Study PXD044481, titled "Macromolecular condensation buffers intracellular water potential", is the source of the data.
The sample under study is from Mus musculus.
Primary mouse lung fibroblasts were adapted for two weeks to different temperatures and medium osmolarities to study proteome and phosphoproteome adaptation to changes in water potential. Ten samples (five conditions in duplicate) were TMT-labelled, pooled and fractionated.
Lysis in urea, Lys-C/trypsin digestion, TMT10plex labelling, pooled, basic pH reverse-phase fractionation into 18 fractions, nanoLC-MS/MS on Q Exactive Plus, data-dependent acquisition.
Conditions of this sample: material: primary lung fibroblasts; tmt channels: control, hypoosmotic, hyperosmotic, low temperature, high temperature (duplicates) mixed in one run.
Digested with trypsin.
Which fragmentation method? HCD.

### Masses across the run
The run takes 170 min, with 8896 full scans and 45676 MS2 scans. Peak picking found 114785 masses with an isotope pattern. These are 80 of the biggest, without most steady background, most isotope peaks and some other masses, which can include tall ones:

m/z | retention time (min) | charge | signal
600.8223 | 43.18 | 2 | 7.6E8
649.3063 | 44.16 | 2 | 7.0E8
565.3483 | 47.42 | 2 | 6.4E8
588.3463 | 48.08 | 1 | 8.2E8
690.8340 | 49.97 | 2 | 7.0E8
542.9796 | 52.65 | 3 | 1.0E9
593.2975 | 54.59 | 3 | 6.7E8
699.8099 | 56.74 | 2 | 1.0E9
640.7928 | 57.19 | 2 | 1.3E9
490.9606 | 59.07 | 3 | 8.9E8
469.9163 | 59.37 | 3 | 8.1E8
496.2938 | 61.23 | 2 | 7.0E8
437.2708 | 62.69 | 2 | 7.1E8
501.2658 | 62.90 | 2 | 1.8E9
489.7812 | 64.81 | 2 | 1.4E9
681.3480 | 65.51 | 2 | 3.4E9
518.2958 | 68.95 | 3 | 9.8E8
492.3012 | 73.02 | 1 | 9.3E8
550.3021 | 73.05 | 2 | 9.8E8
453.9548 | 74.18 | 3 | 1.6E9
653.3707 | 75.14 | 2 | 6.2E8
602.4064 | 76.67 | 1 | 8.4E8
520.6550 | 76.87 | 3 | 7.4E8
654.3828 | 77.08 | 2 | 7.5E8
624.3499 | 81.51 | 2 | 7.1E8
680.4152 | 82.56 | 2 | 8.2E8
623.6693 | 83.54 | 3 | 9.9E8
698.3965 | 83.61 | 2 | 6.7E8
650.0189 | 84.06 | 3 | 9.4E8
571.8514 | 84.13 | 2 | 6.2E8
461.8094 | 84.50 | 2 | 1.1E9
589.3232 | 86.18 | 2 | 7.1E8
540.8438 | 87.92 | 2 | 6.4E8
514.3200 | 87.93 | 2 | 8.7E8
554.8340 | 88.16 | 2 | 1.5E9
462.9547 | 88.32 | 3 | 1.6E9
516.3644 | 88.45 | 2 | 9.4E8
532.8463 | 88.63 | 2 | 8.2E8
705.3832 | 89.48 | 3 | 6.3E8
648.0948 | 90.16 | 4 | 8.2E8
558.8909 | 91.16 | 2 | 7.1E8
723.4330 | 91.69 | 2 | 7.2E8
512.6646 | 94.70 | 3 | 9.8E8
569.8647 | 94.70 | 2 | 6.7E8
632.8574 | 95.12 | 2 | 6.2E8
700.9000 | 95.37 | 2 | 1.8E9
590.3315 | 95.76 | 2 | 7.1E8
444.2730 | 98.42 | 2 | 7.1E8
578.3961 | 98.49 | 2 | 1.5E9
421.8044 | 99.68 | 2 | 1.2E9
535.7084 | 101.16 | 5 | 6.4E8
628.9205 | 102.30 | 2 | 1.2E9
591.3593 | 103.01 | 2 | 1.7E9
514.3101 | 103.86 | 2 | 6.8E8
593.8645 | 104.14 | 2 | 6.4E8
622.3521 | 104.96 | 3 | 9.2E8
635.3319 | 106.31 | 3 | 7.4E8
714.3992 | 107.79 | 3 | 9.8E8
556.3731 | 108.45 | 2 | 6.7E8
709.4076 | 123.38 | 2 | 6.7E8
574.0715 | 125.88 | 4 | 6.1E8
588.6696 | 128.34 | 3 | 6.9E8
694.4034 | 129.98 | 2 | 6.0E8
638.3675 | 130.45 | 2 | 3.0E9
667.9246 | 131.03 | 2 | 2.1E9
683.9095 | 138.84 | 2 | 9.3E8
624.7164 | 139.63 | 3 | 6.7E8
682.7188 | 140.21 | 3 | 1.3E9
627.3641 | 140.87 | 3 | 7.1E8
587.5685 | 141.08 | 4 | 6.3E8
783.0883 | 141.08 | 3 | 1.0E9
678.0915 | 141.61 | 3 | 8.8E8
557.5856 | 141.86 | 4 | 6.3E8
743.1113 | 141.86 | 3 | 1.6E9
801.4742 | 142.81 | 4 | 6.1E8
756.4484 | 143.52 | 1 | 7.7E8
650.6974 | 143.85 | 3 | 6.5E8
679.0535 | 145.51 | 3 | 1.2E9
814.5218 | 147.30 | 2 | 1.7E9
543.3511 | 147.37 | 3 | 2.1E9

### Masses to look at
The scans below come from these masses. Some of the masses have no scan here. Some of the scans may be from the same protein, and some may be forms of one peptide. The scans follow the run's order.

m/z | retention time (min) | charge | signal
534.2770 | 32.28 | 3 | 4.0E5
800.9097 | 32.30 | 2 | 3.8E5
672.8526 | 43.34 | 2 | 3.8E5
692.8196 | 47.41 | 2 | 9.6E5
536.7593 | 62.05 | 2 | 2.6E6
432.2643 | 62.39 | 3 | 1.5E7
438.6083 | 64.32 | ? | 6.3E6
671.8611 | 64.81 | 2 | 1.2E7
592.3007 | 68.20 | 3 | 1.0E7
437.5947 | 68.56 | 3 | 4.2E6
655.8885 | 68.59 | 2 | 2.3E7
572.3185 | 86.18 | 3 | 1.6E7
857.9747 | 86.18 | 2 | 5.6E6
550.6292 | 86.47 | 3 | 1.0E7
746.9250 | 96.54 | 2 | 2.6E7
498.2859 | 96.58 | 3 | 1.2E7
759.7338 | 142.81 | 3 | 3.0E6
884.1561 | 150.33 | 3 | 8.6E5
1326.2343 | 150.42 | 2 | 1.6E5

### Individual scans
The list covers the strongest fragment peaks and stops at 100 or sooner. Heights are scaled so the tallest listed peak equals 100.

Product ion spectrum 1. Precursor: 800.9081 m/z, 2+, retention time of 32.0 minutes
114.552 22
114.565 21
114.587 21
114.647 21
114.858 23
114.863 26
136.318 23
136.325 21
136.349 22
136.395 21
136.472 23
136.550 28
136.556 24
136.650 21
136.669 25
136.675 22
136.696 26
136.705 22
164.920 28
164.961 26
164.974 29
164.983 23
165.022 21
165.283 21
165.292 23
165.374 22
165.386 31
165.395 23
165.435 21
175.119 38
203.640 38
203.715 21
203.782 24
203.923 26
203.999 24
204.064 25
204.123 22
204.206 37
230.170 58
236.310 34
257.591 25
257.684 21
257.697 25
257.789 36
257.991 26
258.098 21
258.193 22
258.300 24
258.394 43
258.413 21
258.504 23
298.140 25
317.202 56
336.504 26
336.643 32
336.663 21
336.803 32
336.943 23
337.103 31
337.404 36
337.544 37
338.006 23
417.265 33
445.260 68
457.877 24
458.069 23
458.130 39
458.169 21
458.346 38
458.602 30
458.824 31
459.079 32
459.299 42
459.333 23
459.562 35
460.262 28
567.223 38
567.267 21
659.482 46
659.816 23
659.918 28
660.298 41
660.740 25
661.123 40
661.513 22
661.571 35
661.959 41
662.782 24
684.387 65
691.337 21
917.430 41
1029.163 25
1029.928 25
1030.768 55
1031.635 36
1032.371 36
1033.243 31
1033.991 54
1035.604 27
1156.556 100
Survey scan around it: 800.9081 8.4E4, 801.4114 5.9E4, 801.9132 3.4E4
Peak labels:
| m/z | ion |
|---|---|
| 175.12 | y1 |
| 230.17 | tag ion |
| 317.20 | b1 |
| 417.27 | a2 |
| 445.26 | b2 |
| 684.39 | b5 |
| 691.34 | y6 |
| 917.43 | y8 |
| 1156.56 | y11 |
Proposed sequence: [TMT6plex]-SQPAAPEASQTER
Confidence in the match: highly likely, 90%
From: DENN domain-containing protein 1B (Dennd1b, Q3U1T9)

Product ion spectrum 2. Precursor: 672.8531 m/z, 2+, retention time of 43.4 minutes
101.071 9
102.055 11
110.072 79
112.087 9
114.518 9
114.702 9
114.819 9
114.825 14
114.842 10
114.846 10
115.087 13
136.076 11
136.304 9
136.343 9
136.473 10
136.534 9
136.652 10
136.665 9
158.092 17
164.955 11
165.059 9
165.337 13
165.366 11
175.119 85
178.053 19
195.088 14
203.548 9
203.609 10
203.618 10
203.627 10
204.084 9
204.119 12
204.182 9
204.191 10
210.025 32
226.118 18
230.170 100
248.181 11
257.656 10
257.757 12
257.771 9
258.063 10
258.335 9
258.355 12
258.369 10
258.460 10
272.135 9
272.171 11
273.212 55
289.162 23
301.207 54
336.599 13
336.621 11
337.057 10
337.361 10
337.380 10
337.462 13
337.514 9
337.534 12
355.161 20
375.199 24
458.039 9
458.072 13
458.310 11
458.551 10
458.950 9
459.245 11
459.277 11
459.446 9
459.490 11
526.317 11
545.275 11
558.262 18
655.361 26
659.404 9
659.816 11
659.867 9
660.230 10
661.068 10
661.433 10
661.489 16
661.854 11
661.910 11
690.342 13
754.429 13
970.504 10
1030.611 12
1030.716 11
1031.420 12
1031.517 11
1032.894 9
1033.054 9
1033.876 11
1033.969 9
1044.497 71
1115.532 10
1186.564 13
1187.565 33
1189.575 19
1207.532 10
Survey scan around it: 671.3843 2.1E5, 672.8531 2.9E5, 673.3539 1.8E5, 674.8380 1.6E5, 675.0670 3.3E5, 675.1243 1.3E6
Peak labels:
| m/z | ion |
|---|---|
| 101.07 | Q immonium |
| 102.06 | E immonium |
| 112.09 | R-NH3 immonium |
| 158.09 | y1-NH3 |
| 175.12 | y1 |
| 230.17 | tag ion |
| 273.21 | a1 |
| 301.21 | b1 |
| 355.16 | PQE internal |
| 375.20 | y3 |
| 526.32 | b3 |
| 655.36 | b4 |
| 690.34 | y6 |
| 754.43 | b5 |
| 970.50 | b7 |
| 1044.50 | y9 |
Proposed sequence: [TMT6plex]-APQEVSEAER
Confidence in the match: highly likely, 95%
From: Midasin (Mdn1, A2ANY6)

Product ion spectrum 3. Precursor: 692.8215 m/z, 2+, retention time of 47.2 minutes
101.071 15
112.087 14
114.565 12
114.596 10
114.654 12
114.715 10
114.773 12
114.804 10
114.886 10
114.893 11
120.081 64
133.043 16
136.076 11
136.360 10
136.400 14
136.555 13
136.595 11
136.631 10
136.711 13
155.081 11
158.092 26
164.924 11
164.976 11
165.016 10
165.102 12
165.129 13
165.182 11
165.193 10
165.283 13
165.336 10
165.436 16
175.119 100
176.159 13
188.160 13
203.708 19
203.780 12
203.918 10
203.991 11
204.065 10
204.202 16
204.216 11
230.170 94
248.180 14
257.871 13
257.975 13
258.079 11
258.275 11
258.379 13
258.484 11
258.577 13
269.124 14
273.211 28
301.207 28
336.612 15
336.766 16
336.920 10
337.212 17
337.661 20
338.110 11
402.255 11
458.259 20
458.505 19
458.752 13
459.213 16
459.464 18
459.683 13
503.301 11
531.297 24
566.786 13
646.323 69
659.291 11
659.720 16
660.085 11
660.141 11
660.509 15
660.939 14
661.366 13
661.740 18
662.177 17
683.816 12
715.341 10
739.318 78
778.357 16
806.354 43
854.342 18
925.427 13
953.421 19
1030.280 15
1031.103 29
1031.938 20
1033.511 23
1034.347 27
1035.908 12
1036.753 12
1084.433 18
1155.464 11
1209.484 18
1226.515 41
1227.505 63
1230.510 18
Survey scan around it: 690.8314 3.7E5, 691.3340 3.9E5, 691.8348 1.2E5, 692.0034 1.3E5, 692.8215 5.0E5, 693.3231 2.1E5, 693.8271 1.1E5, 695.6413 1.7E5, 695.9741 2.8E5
Peak labels:
| m/z | ion |
|---|---|
| 101.07 | Q immonium |
| 112.09 | R-NH3 immonium |
| 120.08 | F immonium |
| 133.04 | C(cam) immonium |
| 158.09 | y1-NH3 |
| 175.12 | y1 |
| 230.17 | tag ion |
| 273.21 | a1 |
| 301.21 | b1 |
| 402.26 | b2 |
| 503.30 | a3 |
| 531.30 | b3 |
| 646.32 | b4 |
| 683.82 | parent-H2O++ |
| 739.32 | y5 |
| 778.36 | a5 |
| 806.35 | b5 |
| 854.34 | y6 |
| 925.43 | a6 |
| 953.42 | b6 |
| 1084.43 | y8 |
Proposed sequence: [TMT6plex]-ATEDC[Carbamidomethyl]FQER
Confidence in the match: almost certain, 99%
From: Kinesin light chain (Klc1, A0A5F8MPZ2)

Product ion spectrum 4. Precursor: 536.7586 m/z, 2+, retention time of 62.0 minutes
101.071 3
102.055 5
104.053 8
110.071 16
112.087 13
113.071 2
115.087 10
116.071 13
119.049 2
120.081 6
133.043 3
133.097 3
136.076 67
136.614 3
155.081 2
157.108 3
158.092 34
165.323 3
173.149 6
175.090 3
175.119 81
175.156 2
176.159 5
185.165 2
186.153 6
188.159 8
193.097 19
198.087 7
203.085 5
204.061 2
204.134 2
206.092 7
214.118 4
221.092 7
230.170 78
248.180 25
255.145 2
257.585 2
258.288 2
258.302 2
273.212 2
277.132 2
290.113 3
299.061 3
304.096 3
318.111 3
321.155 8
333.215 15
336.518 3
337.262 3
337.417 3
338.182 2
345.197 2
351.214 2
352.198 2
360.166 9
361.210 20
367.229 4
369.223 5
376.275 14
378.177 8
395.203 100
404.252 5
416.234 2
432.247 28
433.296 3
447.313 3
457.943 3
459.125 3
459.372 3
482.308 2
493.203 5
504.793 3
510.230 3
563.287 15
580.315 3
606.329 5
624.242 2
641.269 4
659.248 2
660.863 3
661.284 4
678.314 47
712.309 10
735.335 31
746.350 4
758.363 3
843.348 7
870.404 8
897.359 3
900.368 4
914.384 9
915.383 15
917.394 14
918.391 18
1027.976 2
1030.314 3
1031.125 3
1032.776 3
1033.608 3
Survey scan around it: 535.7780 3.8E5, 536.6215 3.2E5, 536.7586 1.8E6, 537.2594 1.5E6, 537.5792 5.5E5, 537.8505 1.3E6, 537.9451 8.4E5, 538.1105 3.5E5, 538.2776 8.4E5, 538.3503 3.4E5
Peak labels:
| m/z | ion |
|---|---|
| 104.05 | M immonium |
| 112.09 | R-NH3 immonium |
| 136.08 | Y immonium |
| 157.11 | y1-H2O |
| 158.09 | y1-NH3 |
| 175.09 | AM-CO internal |
| 175.12 | y1 |
| 193.10 | GY-CO internal |
| 203.09 | AM internal |
| 221.09 | GY internal |
| 230.17 | tag ion |
| 304.10 | MDG internal |
| 318.11 | AMD internal |
| 321.16 | y2-NH3 |
| 333.22 | a1 |
| 338.18 | y2 |
| 361.21 | b1 |
| 378.18 | y3-NH3 |
| 395.20 | y3 |
| 404.25 | a2 |
| 432.25 | b2 |
| 493.20 | y4-NH3 |
| 510.23 | y4 |
| 563.29 | b3 |
| 624.24 | y5-NH3 |
| 641.27 | y5 |
| 678.31 | b4 |
| 712.31 | y6 |
| 735.34 | b5 |
Proposed sequence: [TMT6plex]-MAMDGYR
Confidence in the match: almost certain, 99%
From: General transcription factor IIIC, polypeptide 3 (Gtf3c3, Q3TMP1)

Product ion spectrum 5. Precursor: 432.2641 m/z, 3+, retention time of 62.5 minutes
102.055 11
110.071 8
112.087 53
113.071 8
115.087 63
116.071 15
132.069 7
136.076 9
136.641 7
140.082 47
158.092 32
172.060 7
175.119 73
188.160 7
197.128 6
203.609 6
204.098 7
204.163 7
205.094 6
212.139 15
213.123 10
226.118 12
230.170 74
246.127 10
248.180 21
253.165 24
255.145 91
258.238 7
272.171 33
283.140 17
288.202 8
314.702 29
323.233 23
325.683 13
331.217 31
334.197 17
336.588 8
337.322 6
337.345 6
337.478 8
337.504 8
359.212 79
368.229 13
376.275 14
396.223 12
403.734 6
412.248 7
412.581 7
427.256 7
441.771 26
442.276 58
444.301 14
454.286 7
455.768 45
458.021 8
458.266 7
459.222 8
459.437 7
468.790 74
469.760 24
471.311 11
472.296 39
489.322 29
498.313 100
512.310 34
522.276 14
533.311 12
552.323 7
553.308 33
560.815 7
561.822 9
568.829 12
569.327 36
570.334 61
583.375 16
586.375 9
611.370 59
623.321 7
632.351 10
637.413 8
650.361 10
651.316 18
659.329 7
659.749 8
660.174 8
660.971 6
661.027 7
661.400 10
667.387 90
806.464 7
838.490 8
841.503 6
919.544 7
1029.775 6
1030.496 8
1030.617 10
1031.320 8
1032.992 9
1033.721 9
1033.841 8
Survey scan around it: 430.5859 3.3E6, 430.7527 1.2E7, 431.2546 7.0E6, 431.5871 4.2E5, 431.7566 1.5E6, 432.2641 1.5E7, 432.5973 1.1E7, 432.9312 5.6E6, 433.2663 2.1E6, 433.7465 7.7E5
Peak labels:
| m/z | ion |
|---|---|
| 102.06 | E immonium |
| 112.09 | R-NH3 immonium |
| 158.09 | y1-NH3 |
| 175.12 | y1 |
| 226.12 | PQ internal |
| 230.17 | tag ion |
| 255.15 | y2-NH3 |
| 272.17 | y2 |
| 283.14 | PQG internal |
| 314.70 | b3++ |
| 325.68 | y6-NH3++ |
| 331.22 | a1 |
| 334.20 | y6++ |
| 359.21 | b1 |
| 368.23 | y3-NH3 |
| 396.22 | PQGL internal |
| 403.73 | y7-NH3++ |
| 412.25 | y7++ |
| 427.26 | b5++ |
| 442.28 | y4 |
| 444.30 | a2 |
| 454.29 | b2-H2O |
| 455.77 | b6++ |
| 468.79 | y8++ |
| 472.30 | b2 |
| 512.31 | b7++ |
| 552.32 | b8-NH3++ |
| 553.31 | y5-NH3 |
| 570.33 | y5 |
| 611.37 | b3-NH3 |
| 650.36 | y6-NH3 |
| 667.39 | y6 |
| 806.46 | y7-NH3 |
| 919.54 | y8-NH3 |
Proposed sequence: [TMT6plex]-ELRPQGLPR
Confidence in the match: almost certain, 99%
From: Zinc finger protein 593 (Znf593, Q9DB42)

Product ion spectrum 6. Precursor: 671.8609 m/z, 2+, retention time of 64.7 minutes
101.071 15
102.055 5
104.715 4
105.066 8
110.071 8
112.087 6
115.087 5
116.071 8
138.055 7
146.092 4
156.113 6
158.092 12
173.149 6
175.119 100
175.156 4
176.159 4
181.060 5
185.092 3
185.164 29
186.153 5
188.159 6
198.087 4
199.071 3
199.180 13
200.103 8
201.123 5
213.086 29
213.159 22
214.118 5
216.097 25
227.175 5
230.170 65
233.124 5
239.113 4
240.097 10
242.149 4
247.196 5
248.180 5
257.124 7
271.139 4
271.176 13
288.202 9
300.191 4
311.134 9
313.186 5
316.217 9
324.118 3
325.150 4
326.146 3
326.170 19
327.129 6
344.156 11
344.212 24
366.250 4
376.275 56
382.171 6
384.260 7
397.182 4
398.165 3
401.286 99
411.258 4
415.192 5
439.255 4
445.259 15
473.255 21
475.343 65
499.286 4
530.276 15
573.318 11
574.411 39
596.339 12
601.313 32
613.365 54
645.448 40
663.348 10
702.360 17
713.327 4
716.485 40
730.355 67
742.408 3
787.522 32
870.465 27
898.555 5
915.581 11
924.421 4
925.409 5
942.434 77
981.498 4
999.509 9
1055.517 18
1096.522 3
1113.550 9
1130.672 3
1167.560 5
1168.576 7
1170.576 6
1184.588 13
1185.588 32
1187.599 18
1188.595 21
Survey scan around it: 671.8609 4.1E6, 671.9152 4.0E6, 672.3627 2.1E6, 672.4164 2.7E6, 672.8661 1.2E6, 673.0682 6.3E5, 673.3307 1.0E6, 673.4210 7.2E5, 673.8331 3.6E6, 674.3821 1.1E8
Peak labels:
| m/z | ion |
|---|---|
| 102.06 | E immonium |
| 112.09 | R-NH3 immonium |
| 158.09 | y1-NH3 |
| 175.12 | y1 |
| 185.09 | PD-CO internal |
| 199.18 | LI-CO internal |
| 213.09 | PD internal |
| 227.18 | LI internal |
| 230.17 | tag ion |
| 271.18 | y2-NH3 |
| 288.20 | y2 |
| 316.22 | a1 |
| 326.17 | PDL internal |
| 344.21 | b1 |
| 384.26 | y3-NH3 |
| 401.29 | y3 |
| 439.26 | PDLI internal |
| 445.26 | a2 |
| 473.26 | b2 |
| 499.29 | y4-NH3 |
| 530.28 | b3 |
| 573.32 | a4 |
| 596.34 | y5-NH3 |
| 601.31 | b4 |
| 613.37 | y5 |
| 663.35 | parent-NH3++ |
| 702.36 | a5 |
| 713.33 | b5-NH3 |
| 730.36 | b5 |
| 742.41 | y6 |
| 870.47 | y8 |
| 924.42 | b7-H2O |
| 925.41 | b7-NH3 |
| 942.43 | b7 |
| 981.50 | y9-H2O |
| 999.51 | y9 |
| 1055.52 | b8 |
Proposed sequence: [TMT6plex]-NEGAEPDLIR
Confidence in the match: almost certain, 99%
From: Syntaxin-8 (Stx8, O88983)

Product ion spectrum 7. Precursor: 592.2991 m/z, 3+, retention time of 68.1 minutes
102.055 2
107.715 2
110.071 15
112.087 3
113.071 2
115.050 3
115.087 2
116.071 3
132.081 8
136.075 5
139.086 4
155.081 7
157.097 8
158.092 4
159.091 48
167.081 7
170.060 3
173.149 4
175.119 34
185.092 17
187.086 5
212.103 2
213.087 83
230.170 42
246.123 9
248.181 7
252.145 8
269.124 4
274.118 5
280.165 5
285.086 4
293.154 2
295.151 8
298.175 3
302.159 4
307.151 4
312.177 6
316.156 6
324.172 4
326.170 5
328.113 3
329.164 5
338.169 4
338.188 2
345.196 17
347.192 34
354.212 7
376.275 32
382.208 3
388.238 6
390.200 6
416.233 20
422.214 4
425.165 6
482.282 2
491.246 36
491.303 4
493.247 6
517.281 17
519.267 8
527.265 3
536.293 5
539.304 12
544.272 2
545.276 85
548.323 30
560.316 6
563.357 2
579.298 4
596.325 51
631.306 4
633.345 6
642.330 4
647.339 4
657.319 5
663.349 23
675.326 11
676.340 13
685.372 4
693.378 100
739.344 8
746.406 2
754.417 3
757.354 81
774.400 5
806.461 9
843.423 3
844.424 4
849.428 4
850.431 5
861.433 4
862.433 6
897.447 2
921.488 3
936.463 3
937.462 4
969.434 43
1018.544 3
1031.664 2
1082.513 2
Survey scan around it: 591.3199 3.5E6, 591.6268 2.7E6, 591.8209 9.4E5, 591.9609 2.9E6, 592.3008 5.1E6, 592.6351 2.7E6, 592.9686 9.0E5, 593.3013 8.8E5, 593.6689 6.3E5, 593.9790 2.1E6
Peak labels:
| m/z | ion |
|---|---|
| 102.06 | E immonium |
| 110.07 | H immonium |
| 112.09 | R-NH3 immonium |
| 115.05 | GG internal |
| 155.08 | PG internal |
| 158.09 | y1-NH3 |
| 175.12 | y1 |
| 185.09 | PD-CO internal |
| 212.10 | PGG internal |
| 213.09 | PD internal |
| 230.17 | tag ion |
| 269.12 | PGGG internal |
| 295.15 | y2-NH3 |
| 312.18 | y2 |
| 326.17 | PDL internal |
| 328.11 | DPD internal |
| 345.20 | b1 |
| 347.19 | y7++ |
| 382.21 | PGGGL internal |
| 388.24 | a2 |
| 416.23 | b2 |
| 425.17 | PDPD internal |
| 482.28 | y4 |
| 517.28 | a3 |
| 519.27 | PGGGLH internal |
| 527.27 | b3-H2O |
| 539.30 | y5 |
| 545.28 | b3 |
| 579.30 | y6-NH3 |
| 596.33 | y6 |
| 642.33 | b4 |
| 693.38 | y7 |
| 739.34 | b5-H2O |
| 757.35 | b5 |
| 806.46 | y8 |
| 921.49 | y9 |
| 969.43 | b7 |
| 1018.54 | y10 |
| 1082.51 | b8 |
Proposed sequence: [TMT6plex]-DAEPDPDLPGGGLHR
Confidence in the match: almost certain, 99%
From: Zinc finger protein 593 (Znf593, Q9DB42)

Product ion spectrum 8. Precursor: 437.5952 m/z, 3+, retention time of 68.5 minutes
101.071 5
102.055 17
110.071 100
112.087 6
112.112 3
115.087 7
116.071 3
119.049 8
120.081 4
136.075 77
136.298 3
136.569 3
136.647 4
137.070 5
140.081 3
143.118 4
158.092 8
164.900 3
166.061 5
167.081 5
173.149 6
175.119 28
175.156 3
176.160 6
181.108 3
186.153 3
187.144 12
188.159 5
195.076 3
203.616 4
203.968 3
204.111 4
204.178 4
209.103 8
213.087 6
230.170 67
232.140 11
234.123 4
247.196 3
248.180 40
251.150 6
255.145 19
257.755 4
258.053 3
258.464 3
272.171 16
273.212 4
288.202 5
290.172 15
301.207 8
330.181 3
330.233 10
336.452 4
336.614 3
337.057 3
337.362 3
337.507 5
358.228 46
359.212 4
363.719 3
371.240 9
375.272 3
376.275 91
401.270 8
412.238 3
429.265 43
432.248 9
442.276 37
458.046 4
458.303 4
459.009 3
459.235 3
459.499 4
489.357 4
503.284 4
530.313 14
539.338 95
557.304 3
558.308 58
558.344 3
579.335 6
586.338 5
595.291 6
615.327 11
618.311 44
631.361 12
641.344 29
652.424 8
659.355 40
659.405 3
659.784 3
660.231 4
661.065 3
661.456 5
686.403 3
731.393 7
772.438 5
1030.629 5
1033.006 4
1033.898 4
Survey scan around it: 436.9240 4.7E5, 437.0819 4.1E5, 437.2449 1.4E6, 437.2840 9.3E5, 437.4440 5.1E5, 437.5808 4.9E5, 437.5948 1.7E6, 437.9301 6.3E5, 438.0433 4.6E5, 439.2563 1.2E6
Peak labels:
| m/z | ion |
|---|---|
| 101.07 | Q immonium |
| 102.06 | E immonium |
| 136.08 | Y immonium |
| 230.17 | tag ion |
| 330.23 | a1 |
| 358.23 | b1 |
| 376.28 | y1 |
| 401.27 | a2 |
| 412.24 | b2-NH3 |
| 429.27 | b2 |
| 530.31 | a3 |
| 539.34 | y2 |
| 558.31 | b3 |
| 631.36 | a4 |
| 641.34 | b4-H2O |
| 652.42 | y3 |
| 659.36 | b4 |
| 772.44 | b5 |
Proposed sequence: [TMT6plex]-QAETLYK[TMT6plex]
Confidence in the match: almost certain, 99%
From: Kinesin light chain (Klc1, A0A5F8MPZ2)

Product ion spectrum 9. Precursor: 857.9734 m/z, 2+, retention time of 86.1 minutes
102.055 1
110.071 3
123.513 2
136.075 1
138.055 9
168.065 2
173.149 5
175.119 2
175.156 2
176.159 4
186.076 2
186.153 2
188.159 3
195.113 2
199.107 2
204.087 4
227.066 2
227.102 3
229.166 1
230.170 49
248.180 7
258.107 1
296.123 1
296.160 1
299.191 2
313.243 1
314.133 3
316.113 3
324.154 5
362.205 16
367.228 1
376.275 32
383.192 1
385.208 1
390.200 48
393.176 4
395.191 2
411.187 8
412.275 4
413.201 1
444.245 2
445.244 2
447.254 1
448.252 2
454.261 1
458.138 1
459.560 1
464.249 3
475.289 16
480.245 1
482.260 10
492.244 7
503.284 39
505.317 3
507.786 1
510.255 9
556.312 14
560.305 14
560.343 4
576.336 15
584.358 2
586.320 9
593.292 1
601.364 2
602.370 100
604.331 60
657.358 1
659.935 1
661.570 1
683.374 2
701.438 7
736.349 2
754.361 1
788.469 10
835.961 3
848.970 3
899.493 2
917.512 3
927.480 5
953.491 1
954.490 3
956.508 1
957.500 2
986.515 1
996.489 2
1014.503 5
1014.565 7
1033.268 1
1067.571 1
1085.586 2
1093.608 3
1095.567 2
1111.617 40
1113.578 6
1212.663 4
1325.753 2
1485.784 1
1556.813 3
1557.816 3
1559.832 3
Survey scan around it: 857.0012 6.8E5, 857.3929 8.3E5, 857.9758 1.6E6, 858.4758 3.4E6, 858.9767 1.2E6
Peak labels:
| m/z | ion |
|---|---|
| 102.06 | E immonium |
| 195.11 | PP internal |
| 199.11 | TP internal |
| 227.10 | PE internal |
| 230.17 | tag ion |
| 296.12 | PES-H2O internal |
| 296.16 | TPP internal |
| 314.13 | PES internal |
| 324.15 | PPE internal |
| 362.21 | a1 |
| 376.28 | y1 |
| 390.20 | b1 |
| 411.19 | PPES internal |
| 413.20 | PESV internal |
| 475.29 | a2 |
| 503.28 | b2 |
| 505.32 | y2 |
| 507.79 | y7++ |
| 510.26 | PPESV internal |
| 556.31 | y8++ |
| 576.34 | a3 |
| 584.36 | y3-H2O |
| 586.32 | b3-H2O |
| 602.37 | y3 |
| 604.33 | b3 |
| 683.37 | b4-H2O |
| 701.44 | y4 |
| 788.47 | y5 |
| 848.97 | parent-H2O++ |
| 917.51 | y6 |
| 927.48 | b6 |
| 986.52 | a7 |
| 1014.50 | b7 |
| 1014.57 | y7 |
| 1085.59 | a8 |
| 1093.61 | y8-H2O |
| 1095.57 | b8-H2O |
| 1111.62 | y8 |
| 1113.58 | b8 |
| 1212.66 | y9 |
| 1325.75 | y10 |
Proposed sequence: [TMT6plex]-C[Carbamidomethyl]LTPPESVPEK[TMT6plex]
Confidence in the match: almost certain, 99%
From: N-acetylgalactosamine-6-sulfatase (Galns, Q571E4)

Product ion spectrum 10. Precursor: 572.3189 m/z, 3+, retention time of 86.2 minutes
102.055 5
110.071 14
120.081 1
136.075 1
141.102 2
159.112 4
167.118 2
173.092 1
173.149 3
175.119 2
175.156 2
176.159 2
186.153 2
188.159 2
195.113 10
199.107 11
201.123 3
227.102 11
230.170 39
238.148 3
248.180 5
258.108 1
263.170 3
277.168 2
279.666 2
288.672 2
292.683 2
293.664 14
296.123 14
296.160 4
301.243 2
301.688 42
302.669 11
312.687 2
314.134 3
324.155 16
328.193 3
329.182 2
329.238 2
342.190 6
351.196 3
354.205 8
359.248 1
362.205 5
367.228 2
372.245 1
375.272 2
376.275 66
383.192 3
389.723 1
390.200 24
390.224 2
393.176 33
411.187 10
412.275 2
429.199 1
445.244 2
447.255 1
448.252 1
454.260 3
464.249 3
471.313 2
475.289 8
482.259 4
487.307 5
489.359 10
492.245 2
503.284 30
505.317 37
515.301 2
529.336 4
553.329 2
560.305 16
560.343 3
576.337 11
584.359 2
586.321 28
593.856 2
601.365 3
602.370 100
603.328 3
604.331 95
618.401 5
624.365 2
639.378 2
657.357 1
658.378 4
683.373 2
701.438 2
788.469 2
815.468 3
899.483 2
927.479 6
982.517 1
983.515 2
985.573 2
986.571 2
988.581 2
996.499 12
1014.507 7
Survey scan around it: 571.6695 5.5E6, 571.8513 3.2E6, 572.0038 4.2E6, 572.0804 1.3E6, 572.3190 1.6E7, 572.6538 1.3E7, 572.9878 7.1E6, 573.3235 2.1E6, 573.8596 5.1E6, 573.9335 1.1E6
Same neutral mass as scan 9, at another charge and at about the same time. Shared peaks include scan 9's b3, b6, b7, y1, y2, y3, y4 and y5.
Peak labels:
| m/z | ion |
|---|---|
| 102.06 | E immonium |
| 167.12 | PP-CO internal |
| 195.11 | PP internal |
| 199.11 | TP internal |
| 227.10 | PE internal |
| 230.17 | tag ion |
| 292.68 | y3-H2O++ |
| 296.12 | PES-H2O internal |
| 296.16 | TPP internal |
| 301.69 | y3++ |
| 314.13 | PES internal |
| 324.16 | PPE internal |
| 359.25 | y1-NH3 |
| 362.21 | a1 |
| 376.28 | y1 |
| 390.20 | b1 |
| 411.19 | PPES internal |
| 475.29 | a2 |
| 487.31 | y2-H2O |
| 503.28 | b2 |
| 505.32 | y2 |
| 576.34 | a3 |
| 584.36 | y3-H2O |
| 586.32 | b3-H2O |
| 602.37 | y3 |
| 604.33 | b3 |
| 683.37 | b4-H2O |
| 701.44 | y4 |
| 788.47 | y5 |
| 899.48 | a6 |
| 927.48 | b6 |
| 996.50 | b7-H2O |
| 1014.51 | b7 |
Proposed sequence: [TMT6plex]-C[Carbamidomethyl]LTPPESVPEK[TMT6plex]
Confidence in the match: almost certain, 99%
From: N-acetylgalactosamine-6-sulfatase (Galns, Q571E4)
Likely interfering peptide: [TMT6plex]-HSVATAADLELK[TMT6plex] [z=3] - b2 454.26, y2 489.36, b3 553.33, y3 618.40, b4 624.37, b8 982.52, y7 988.58

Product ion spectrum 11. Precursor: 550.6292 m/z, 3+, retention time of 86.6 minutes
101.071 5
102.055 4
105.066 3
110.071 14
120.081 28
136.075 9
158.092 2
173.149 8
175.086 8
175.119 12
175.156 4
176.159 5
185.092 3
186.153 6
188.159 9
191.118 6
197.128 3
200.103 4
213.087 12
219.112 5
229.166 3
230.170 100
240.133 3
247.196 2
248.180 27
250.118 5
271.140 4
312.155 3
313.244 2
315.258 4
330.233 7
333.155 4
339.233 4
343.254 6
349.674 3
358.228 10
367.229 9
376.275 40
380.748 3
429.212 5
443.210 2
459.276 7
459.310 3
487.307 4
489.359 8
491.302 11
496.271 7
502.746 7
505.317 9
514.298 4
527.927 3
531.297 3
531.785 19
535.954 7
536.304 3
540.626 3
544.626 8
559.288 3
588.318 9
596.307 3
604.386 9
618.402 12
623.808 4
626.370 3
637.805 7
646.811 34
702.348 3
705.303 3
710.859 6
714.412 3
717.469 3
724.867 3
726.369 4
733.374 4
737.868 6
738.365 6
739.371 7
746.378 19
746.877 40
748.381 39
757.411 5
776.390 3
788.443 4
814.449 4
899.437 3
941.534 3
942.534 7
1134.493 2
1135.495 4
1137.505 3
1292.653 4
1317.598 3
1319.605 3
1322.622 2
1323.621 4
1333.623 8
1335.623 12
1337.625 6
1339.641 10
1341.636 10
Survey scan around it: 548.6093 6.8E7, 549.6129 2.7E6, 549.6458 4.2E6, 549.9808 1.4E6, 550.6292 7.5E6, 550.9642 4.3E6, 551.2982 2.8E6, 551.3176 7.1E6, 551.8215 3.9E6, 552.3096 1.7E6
Peak labels: no assignments
Proposed sequence: no confident match

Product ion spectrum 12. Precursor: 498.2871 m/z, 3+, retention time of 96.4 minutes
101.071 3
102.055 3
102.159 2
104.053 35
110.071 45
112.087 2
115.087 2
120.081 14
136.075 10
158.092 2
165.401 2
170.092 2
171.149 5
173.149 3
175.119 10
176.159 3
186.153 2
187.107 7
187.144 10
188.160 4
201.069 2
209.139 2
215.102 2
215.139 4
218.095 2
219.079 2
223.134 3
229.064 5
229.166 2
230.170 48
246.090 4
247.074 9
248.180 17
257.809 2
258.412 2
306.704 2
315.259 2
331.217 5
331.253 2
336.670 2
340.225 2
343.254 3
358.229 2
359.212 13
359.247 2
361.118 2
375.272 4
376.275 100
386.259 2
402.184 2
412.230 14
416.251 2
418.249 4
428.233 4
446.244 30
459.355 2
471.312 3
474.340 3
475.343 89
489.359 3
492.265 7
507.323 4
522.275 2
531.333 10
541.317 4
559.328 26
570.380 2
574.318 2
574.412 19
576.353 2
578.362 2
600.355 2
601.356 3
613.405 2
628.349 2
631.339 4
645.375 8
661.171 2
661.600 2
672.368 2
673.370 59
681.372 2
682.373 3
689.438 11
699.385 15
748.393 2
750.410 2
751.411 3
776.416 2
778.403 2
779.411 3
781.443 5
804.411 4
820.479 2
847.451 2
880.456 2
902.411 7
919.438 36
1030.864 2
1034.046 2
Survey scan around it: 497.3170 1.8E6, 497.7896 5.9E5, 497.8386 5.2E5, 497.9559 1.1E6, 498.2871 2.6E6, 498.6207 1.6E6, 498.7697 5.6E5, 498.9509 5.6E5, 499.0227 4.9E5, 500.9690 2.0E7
Peak labels:
| m/z | ion |
|---|---|
| 102.06 | E immonium |
| 104.05 | M immonium |
| 187.11 | DV-CO internal |
| 215.10 | DV internal |
| 218.10 | NM-CO internal |
| 219.08 | MD-CO internal |
| 230.17 | tag ion |
| 246.09 | NM internal |
| 247.07 | MD internal |
| 331.22 | a1 |
| 359.21 | b1 |
| 359.25 | y1-NH3 |
| 361.12 | NMD internal |
| 376.28 | y1 |
| 418.25 | a2 |
| 428.23 | b2-H2O |
| 446.24 | b2 |
| 475.34 | y2 |
| 531.33 | a3 |
| 541.32 | b3-H2O |
| 559.33 | b3 |
| 574.41 | y3 |
| 645.38 | a4 |
| 673.37 | b4 |
| 689.44 | y4 |
| 776.42 | a5 |
| 804.41 | b5 |
| 820.48 | y5 |
| 902.41 | b6-NH3 |
| 919.44 | b6 |
Proposed sequence: [TMT6plex]-ESLNMDVVK[TMT6plex]
Confidence in the match: almost certain, 99%
From: Kinesin light chain (Klc1, A0A5F8MPZ2)

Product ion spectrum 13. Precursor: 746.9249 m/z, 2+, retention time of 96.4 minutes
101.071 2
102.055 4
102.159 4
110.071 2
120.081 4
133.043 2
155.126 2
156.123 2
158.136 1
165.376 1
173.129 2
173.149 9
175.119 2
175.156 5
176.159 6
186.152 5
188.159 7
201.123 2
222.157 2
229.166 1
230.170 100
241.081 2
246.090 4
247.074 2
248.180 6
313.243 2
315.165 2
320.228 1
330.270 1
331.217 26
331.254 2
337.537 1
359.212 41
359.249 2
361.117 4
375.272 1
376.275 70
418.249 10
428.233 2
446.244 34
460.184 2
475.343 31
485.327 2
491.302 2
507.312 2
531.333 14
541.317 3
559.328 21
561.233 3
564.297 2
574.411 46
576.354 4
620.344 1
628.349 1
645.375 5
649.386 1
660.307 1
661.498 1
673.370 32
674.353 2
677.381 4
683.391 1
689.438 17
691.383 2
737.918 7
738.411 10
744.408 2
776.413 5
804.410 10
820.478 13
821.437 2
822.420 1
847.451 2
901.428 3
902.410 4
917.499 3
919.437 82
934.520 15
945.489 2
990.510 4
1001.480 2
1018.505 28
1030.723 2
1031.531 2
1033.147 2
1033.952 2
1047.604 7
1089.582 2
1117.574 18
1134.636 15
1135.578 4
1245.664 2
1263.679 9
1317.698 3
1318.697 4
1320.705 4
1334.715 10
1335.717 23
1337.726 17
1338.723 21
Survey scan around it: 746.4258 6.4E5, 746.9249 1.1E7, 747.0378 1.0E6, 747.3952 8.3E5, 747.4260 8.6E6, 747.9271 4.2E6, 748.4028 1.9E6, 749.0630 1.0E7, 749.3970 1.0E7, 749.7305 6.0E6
Same neutral mass as scan 12, in a different charge state and at about the same time. Shared peaks include scan 12's b4, b5, b6, y1, y2, y3, y4 and y5.
Peak labels:
| m/z | ion |
|---|---|
| 102.06 | E immonium |
| 173.13 | SL-CO internal |
| 201.12 | SL internal |
| 230.17 | tag ion |
| 246.09 | NM internal |
| 247.07 | MD internal |
| 315.17 | SLN internal |
| 331.22 | a1 |
| 359.21 | b1 |
| 359.25 | y1-NH3 |
| 361.12 | NMD internal |
| 376.28 | y1 |
| 418.25 | a2 |
| 428.23 | b2-H2O |
| 446.24 | b2 |
| 460.18 | NMDV internal |
| 475.34 | y2 |
| 531.33 | a3 |
| 541.32 | b3-H2O |
| 559.33 | b3 |
| 574.41 | y3 |
| 645.38 | a4 |
| 673.37 | b4 |
| 689.44 | y4 |
| 737.92 | parent-H2O++ |
| 738.41 | parent-NH3++ |
| 776.41 | a5 |
| 804.41 | b5 |
| 820.48 | y5 |
| 901.43 | b6-H2O |
| 902.41 | b6-NH3 |
| 917.50 | y6-NH3 |
| 919.44 | b6 |
| 934.52 | y6 |
| 990.51 | a7 |
| 1001.48 | b7-NH3 |
| 1018.51 | b7 |
| 1047.60 | y7 |
| 1089.58 | a8 |
| 1117.57 | b8 |
| 1134.64 | y8 |
Proposed sequence: [TMT6plex]-ESLNMDVVK[TMT6plex]
Confidence in the match: almost certain, 99%
From: Kinesin light chain (Klc1, A0A5F8MPZ2)

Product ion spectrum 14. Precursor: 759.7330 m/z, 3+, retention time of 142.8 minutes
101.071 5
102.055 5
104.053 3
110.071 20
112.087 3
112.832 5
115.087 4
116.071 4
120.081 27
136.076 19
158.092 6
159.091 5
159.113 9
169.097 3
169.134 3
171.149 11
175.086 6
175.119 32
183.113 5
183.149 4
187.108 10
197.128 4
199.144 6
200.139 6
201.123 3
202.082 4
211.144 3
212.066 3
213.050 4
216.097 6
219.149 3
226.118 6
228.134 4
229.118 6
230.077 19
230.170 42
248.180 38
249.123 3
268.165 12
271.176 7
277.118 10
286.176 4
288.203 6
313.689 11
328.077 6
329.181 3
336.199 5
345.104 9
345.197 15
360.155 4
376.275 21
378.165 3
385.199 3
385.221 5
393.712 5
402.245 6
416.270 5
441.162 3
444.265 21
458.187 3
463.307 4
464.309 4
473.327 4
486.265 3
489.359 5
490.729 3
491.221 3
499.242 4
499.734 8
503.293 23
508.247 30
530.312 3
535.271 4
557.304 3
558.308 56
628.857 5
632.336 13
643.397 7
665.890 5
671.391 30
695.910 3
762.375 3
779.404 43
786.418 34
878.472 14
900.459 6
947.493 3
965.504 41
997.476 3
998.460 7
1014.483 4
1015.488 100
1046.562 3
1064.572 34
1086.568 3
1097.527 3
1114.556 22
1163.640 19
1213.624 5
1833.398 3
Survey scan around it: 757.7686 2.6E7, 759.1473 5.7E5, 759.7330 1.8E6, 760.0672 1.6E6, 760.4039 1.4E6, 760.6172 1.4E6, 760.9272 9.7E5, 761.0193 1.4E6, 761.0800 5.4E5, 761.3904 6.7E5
Peak labels:
| m/z | ion |
|---|---|
| 102.06 | E immonium |
| 112.09 | R-NH3 immonium |
| 120.08 | F immonium |
| 158.09 | y1-NH3 |
| 159.11 | VS-CO internal |
| 169.10 | VS-H2O internal |
| 171.15 | VV-CO internal |
| 175.12 | y1 |
| 187.11 | VS internal |
| 199.14 | VV internal |
| 200.14 | NL-CO internal |
| 201.12 | LD-CO internal |
| 202.08 | DN-CO internal |
| 216.10 | TN internal |
| 228.13 | NL internal |
| 229.12 | LD internal |
| 230.08 | DN internal |
| 230.17 | tag ion |
| 249.12 | FE-CO internal |
| 268.17 | VVS-H2O internal |
| 271.18 | y2-NH3 |
| 277.12 | FE internal |
| 286.18 | VVS internal |
| 288.20 | y2 |
| 329.18 | TNI internal |
| 345.10 | DND internal |
| 345.20 | b1 |
| 360.16 | FET-H2O internal |
| 378.17 | FET internal |
| 385.22 | y3-NH3 |
| 402.25 | y3 |
| 416.27 | a2 |
| 444.27 | b2 |
| 458.19 | LDND internal |
| 486.27 | y4-NH3 |
| 503.29 | y4 |
| 530.31 | a3 |
| 558.31 | b3 |
| 632.34 | y5 |
| 643.40 | a4 |
| 671.39 | b4 |
| 762.38 | y6-NH3 |
| 779.40 | y6 |
| 786.42 | b5 |
| 878.47 | y7 |
| 900.46 | b6 |
| 947.49 | y8-H2O |
| 965.50 | y8 |
| 997.48 | b7-H2O |
| 998.46 | b7-NH3 |
| 1015.49 | b7 |
| 1046.56 | y9-H2O |
| 1064.57 | y9 |
| 1086.57 | a8 |
| 1097.53 | b8-NH3 |
| 1114.56 | b8 |
| 1163.64 | y10 |
| 1213.62 | b9 |
Proposed sequence: [TMT6plex]-DVNLDNDVVVSVFETNIR
Confidence in the match: almost certain, 99%
From: ER degradation-enhancing alpha-mannosidase-like protein 3 (Edem3, Q2HXL6)

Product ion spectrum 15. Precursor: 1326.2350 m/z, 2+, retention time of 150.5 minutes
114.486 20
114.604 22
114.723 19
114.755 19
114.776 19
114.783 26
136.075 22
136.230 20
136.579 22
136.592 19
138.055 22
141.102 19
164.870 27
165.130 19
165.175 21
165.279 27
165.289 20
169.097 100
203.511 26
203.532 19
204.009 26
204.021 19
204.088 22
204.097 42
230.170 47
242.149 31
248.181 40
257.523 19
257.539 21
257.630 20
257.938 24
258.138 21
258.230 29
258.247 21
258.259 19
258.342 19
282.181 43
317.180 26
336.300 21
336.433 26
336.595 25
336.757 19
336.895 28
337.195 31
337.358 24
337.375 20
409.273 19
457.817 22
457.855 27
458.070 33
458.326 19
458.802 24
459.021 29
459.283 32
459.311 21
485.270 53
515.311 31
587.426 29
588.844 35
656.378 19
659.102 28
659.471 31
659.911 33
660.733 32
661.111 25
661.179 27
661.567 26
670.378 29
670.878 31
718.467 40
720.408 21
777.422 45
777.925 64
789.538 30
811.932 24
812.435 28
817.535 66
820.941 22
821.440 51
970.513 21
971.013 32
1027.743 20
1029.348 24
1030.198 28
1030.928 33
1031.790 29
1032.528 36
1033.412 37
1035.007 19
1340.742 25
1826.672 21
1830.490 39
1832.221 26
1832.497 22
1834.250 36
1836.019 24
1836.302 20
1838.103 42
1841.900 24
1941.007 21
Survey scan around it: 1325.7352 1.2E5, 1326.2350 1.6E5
Peak labels:
| m/z | ion |
|---|---|
| 136.08 | Y immonium |
| 204.10 | y2 |
| 230.17 | tag ion |
| 317.18 | y3 |
| 485.27 | y5 |
| 587.43 | b1 |
| 718.47 | b2 |
| 789.54 | a3 |
| 811.93 | b10-H2O++ |
| 812.44 | b10-H2O++ 13C |
| 817.54 | b3 |
| 820.94 | b10++ |
| 821.44 | b10++ 13C |
| 970.51 | b13++ |
| 971.01 | b13++ 13C |
Proposed sequence: [TMT6plex]-K[TMT6plex]MVPDFYVDSIADLLPALQG isolated at M+1
Confidence in the match: highly likely, 85%
From: Glycerol-3-phosphate phosphatase (Pgp, Q8CHP8)

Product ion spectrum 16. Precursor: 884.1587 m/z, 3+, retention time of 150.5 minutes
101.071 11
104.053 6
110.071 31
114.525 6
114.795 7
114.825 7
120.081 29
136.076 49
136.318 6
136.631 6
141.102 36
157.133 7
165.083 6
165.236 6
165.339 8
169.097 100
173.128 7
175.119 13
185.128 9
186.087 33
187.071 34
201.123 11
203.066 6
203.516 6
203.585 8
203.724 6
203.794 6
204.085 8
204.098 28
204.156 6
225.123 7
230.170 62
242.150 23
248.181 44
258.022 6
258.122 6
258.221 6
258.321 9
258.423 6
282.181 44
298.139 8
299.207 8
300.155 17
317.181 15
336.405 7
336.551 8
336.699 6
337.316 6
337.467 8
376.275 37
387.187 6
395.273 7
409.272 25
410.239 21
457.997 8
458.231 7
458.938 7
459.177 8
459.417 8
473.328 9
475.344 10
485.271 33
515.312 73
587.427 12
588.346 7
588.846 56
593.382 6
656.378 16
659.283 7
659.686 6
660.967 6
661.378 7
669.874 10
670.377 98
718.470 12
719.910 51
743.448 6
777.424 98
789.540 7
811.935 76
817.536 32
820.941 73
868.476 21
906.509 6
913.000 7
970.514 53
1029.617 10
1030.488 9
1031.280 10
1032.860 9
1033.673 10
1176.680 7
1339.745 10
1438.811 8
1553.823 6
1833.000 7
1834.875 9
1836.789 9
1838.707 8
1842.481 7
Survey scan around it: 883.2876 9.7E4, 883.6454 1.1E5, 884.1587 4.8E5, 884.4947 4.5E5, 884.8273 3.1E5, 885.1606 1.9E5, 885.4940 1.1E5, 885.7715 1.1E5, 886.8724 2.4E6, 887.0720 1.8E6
Peak labels:
| m/z | ion |
|---|---|
| 101.07 | Q immonium |
| 104.05 | M immonium |
| 120.08 | F immonium |
| 136.08 | Y immonium |
| 141.10 | PA-CO internal |
| 157.13 | IA-CO internal |
| 169.10 | PA internal |
| 173.13 | SI-CO internal |
| 185.13 | IA internal |
| 186.09 | y2-H2O |
| 187.07 | y2-NH3 |
| 201.12 | SI internal |
| 203.07 | DS internal |
| 204.10 | y2 |
| 230.17 | tag ion |
| 242.15 | LQ internal |
| 282.18 | LPA internal |
| 300.16 | y3-NH3 |
| 317.18 | y3 |
| 387.19 | DSIA internal |
| 409.27 | b3++ |
| 410.24 | PALQ internal |
| 485.27 | y5 |
| 515.31 | b5++ |
| 587.43 | b1 |
| 588.85 | b6++ |
| 661.38 | b7-H2O++ |
| 670.38 | b7++ |
| 718.47 | b2 |
| 719.91 | b8++ |
| 777.42 | b9++ |
| 789.54 | a3 |
| 811.94 | b10-H2O++ |
| 817.54 | b3 |
| 820.94 | b10++ |
| 868.48 | b11-H2O++ |
| 913.00 | b12++ |
| 970.51 | b13++ |
| 1029.62 | b5 |
| 1176.68 | b6 |
| 1339.75 | b7 |
| 1438.81 | b8 |
Proposed sequence: [TMT6plex]-K[TMT6plex]MVPDFYVDSIADLLPALQG
Confidence in the match: almost certain, 99%
From: Glycerol-3-phosphate phosphatase (Pgp, Q8CHP8)

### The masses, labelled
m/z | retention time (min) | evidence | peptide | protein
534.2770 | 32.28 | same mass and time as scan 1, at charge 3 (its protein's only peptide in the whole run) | [TMT6plex]-SQPAAPEASQTER | Dennd1b (rests on one peptide)
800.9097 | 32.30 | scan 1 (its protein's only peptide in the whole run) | [TMT6plex]-SQPAAPEASQTER | Dennd1b (rests on one peptide)
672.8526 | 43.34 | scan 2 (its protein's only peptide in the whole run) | [TMT6plex]-APQEVSEAER | Mdn1 (rests on one peptide)
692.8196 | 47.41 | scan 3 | [TMT6plex]-ATEDC[Carbamidomethyl]FQER | Klc1
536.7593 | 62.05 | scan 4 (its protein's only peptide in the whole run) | [TMT6plex]-MAMDGYR | Gtf3c3 (rests on one peptide)
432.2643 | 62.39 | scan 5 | [TMT6plex]-ELRPQGLPR | Znf593
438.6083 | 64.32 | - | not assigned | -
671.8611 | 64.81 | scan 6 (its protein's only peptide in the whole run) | [TMT6plex]-NEGAEPDLIR | Stx8 (rests on one peptide)
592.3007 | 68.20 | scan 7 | [TMT6plex]-DAEPDPDLPGGGLHR | Znf593
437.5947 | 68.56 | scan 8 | [TMT6plex]-QAETLYK[TMT6plex] | Klc1
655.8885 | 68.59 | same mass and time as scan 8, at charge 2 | [TMT6plex]-QAETLYK[TMT6plex] | Klc1
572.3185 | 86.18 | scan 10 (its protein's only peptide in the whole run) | [TMT6plex]-C[Carbamidomethyl]LTPPESVPEK[TMT6plex] | Galns (rests on one peptide)
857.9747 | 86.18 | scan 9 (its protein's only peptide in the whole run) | [TMT6plex]-C[Carbamidomethyl]LTPPESVPEK[TMT6plex] | Galns (rests on one peptide)
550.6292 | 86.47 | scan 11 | not assigned | -
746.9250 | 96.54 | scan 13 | [TMT6plex]-ESLNMDVVK[TMT6plex] | Klc1
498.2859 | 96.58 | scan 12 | [TMT6plex]-ESLNMDVVK[TMT6plex] | Klc1
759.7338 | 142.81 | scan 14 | [TMT6plex]-DVNLDNDVVVSVFETNIR | Edem3
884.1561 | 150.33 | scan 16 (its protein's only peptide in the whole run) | [TMT6plex]-K[TMT6plex]MVPDFYVDSIADLLPALQG | Pgp (rests on one peptide)
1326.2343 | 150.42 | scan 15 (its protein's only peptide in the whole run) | [TMT6plex]-K[TMT6plex]MVPDFYVDSIADLLPALQG isolated at M+1 | Pgp (rests on one peptide)

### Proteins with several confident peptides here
- Scans 3, 8, 12 and 13: 3 peptides of Kinesin light chain (Klc1, A0A5F8MPZ2). These scans cover residues 399-405, 523-531 and 610-618 of its 637 residues.
- Scans 5 and 7: 2 peptides of Zinc finger protein 593 (Znf593, Q9DB42). These scans cover residues 34-42 and 48-62 of its 134 residues.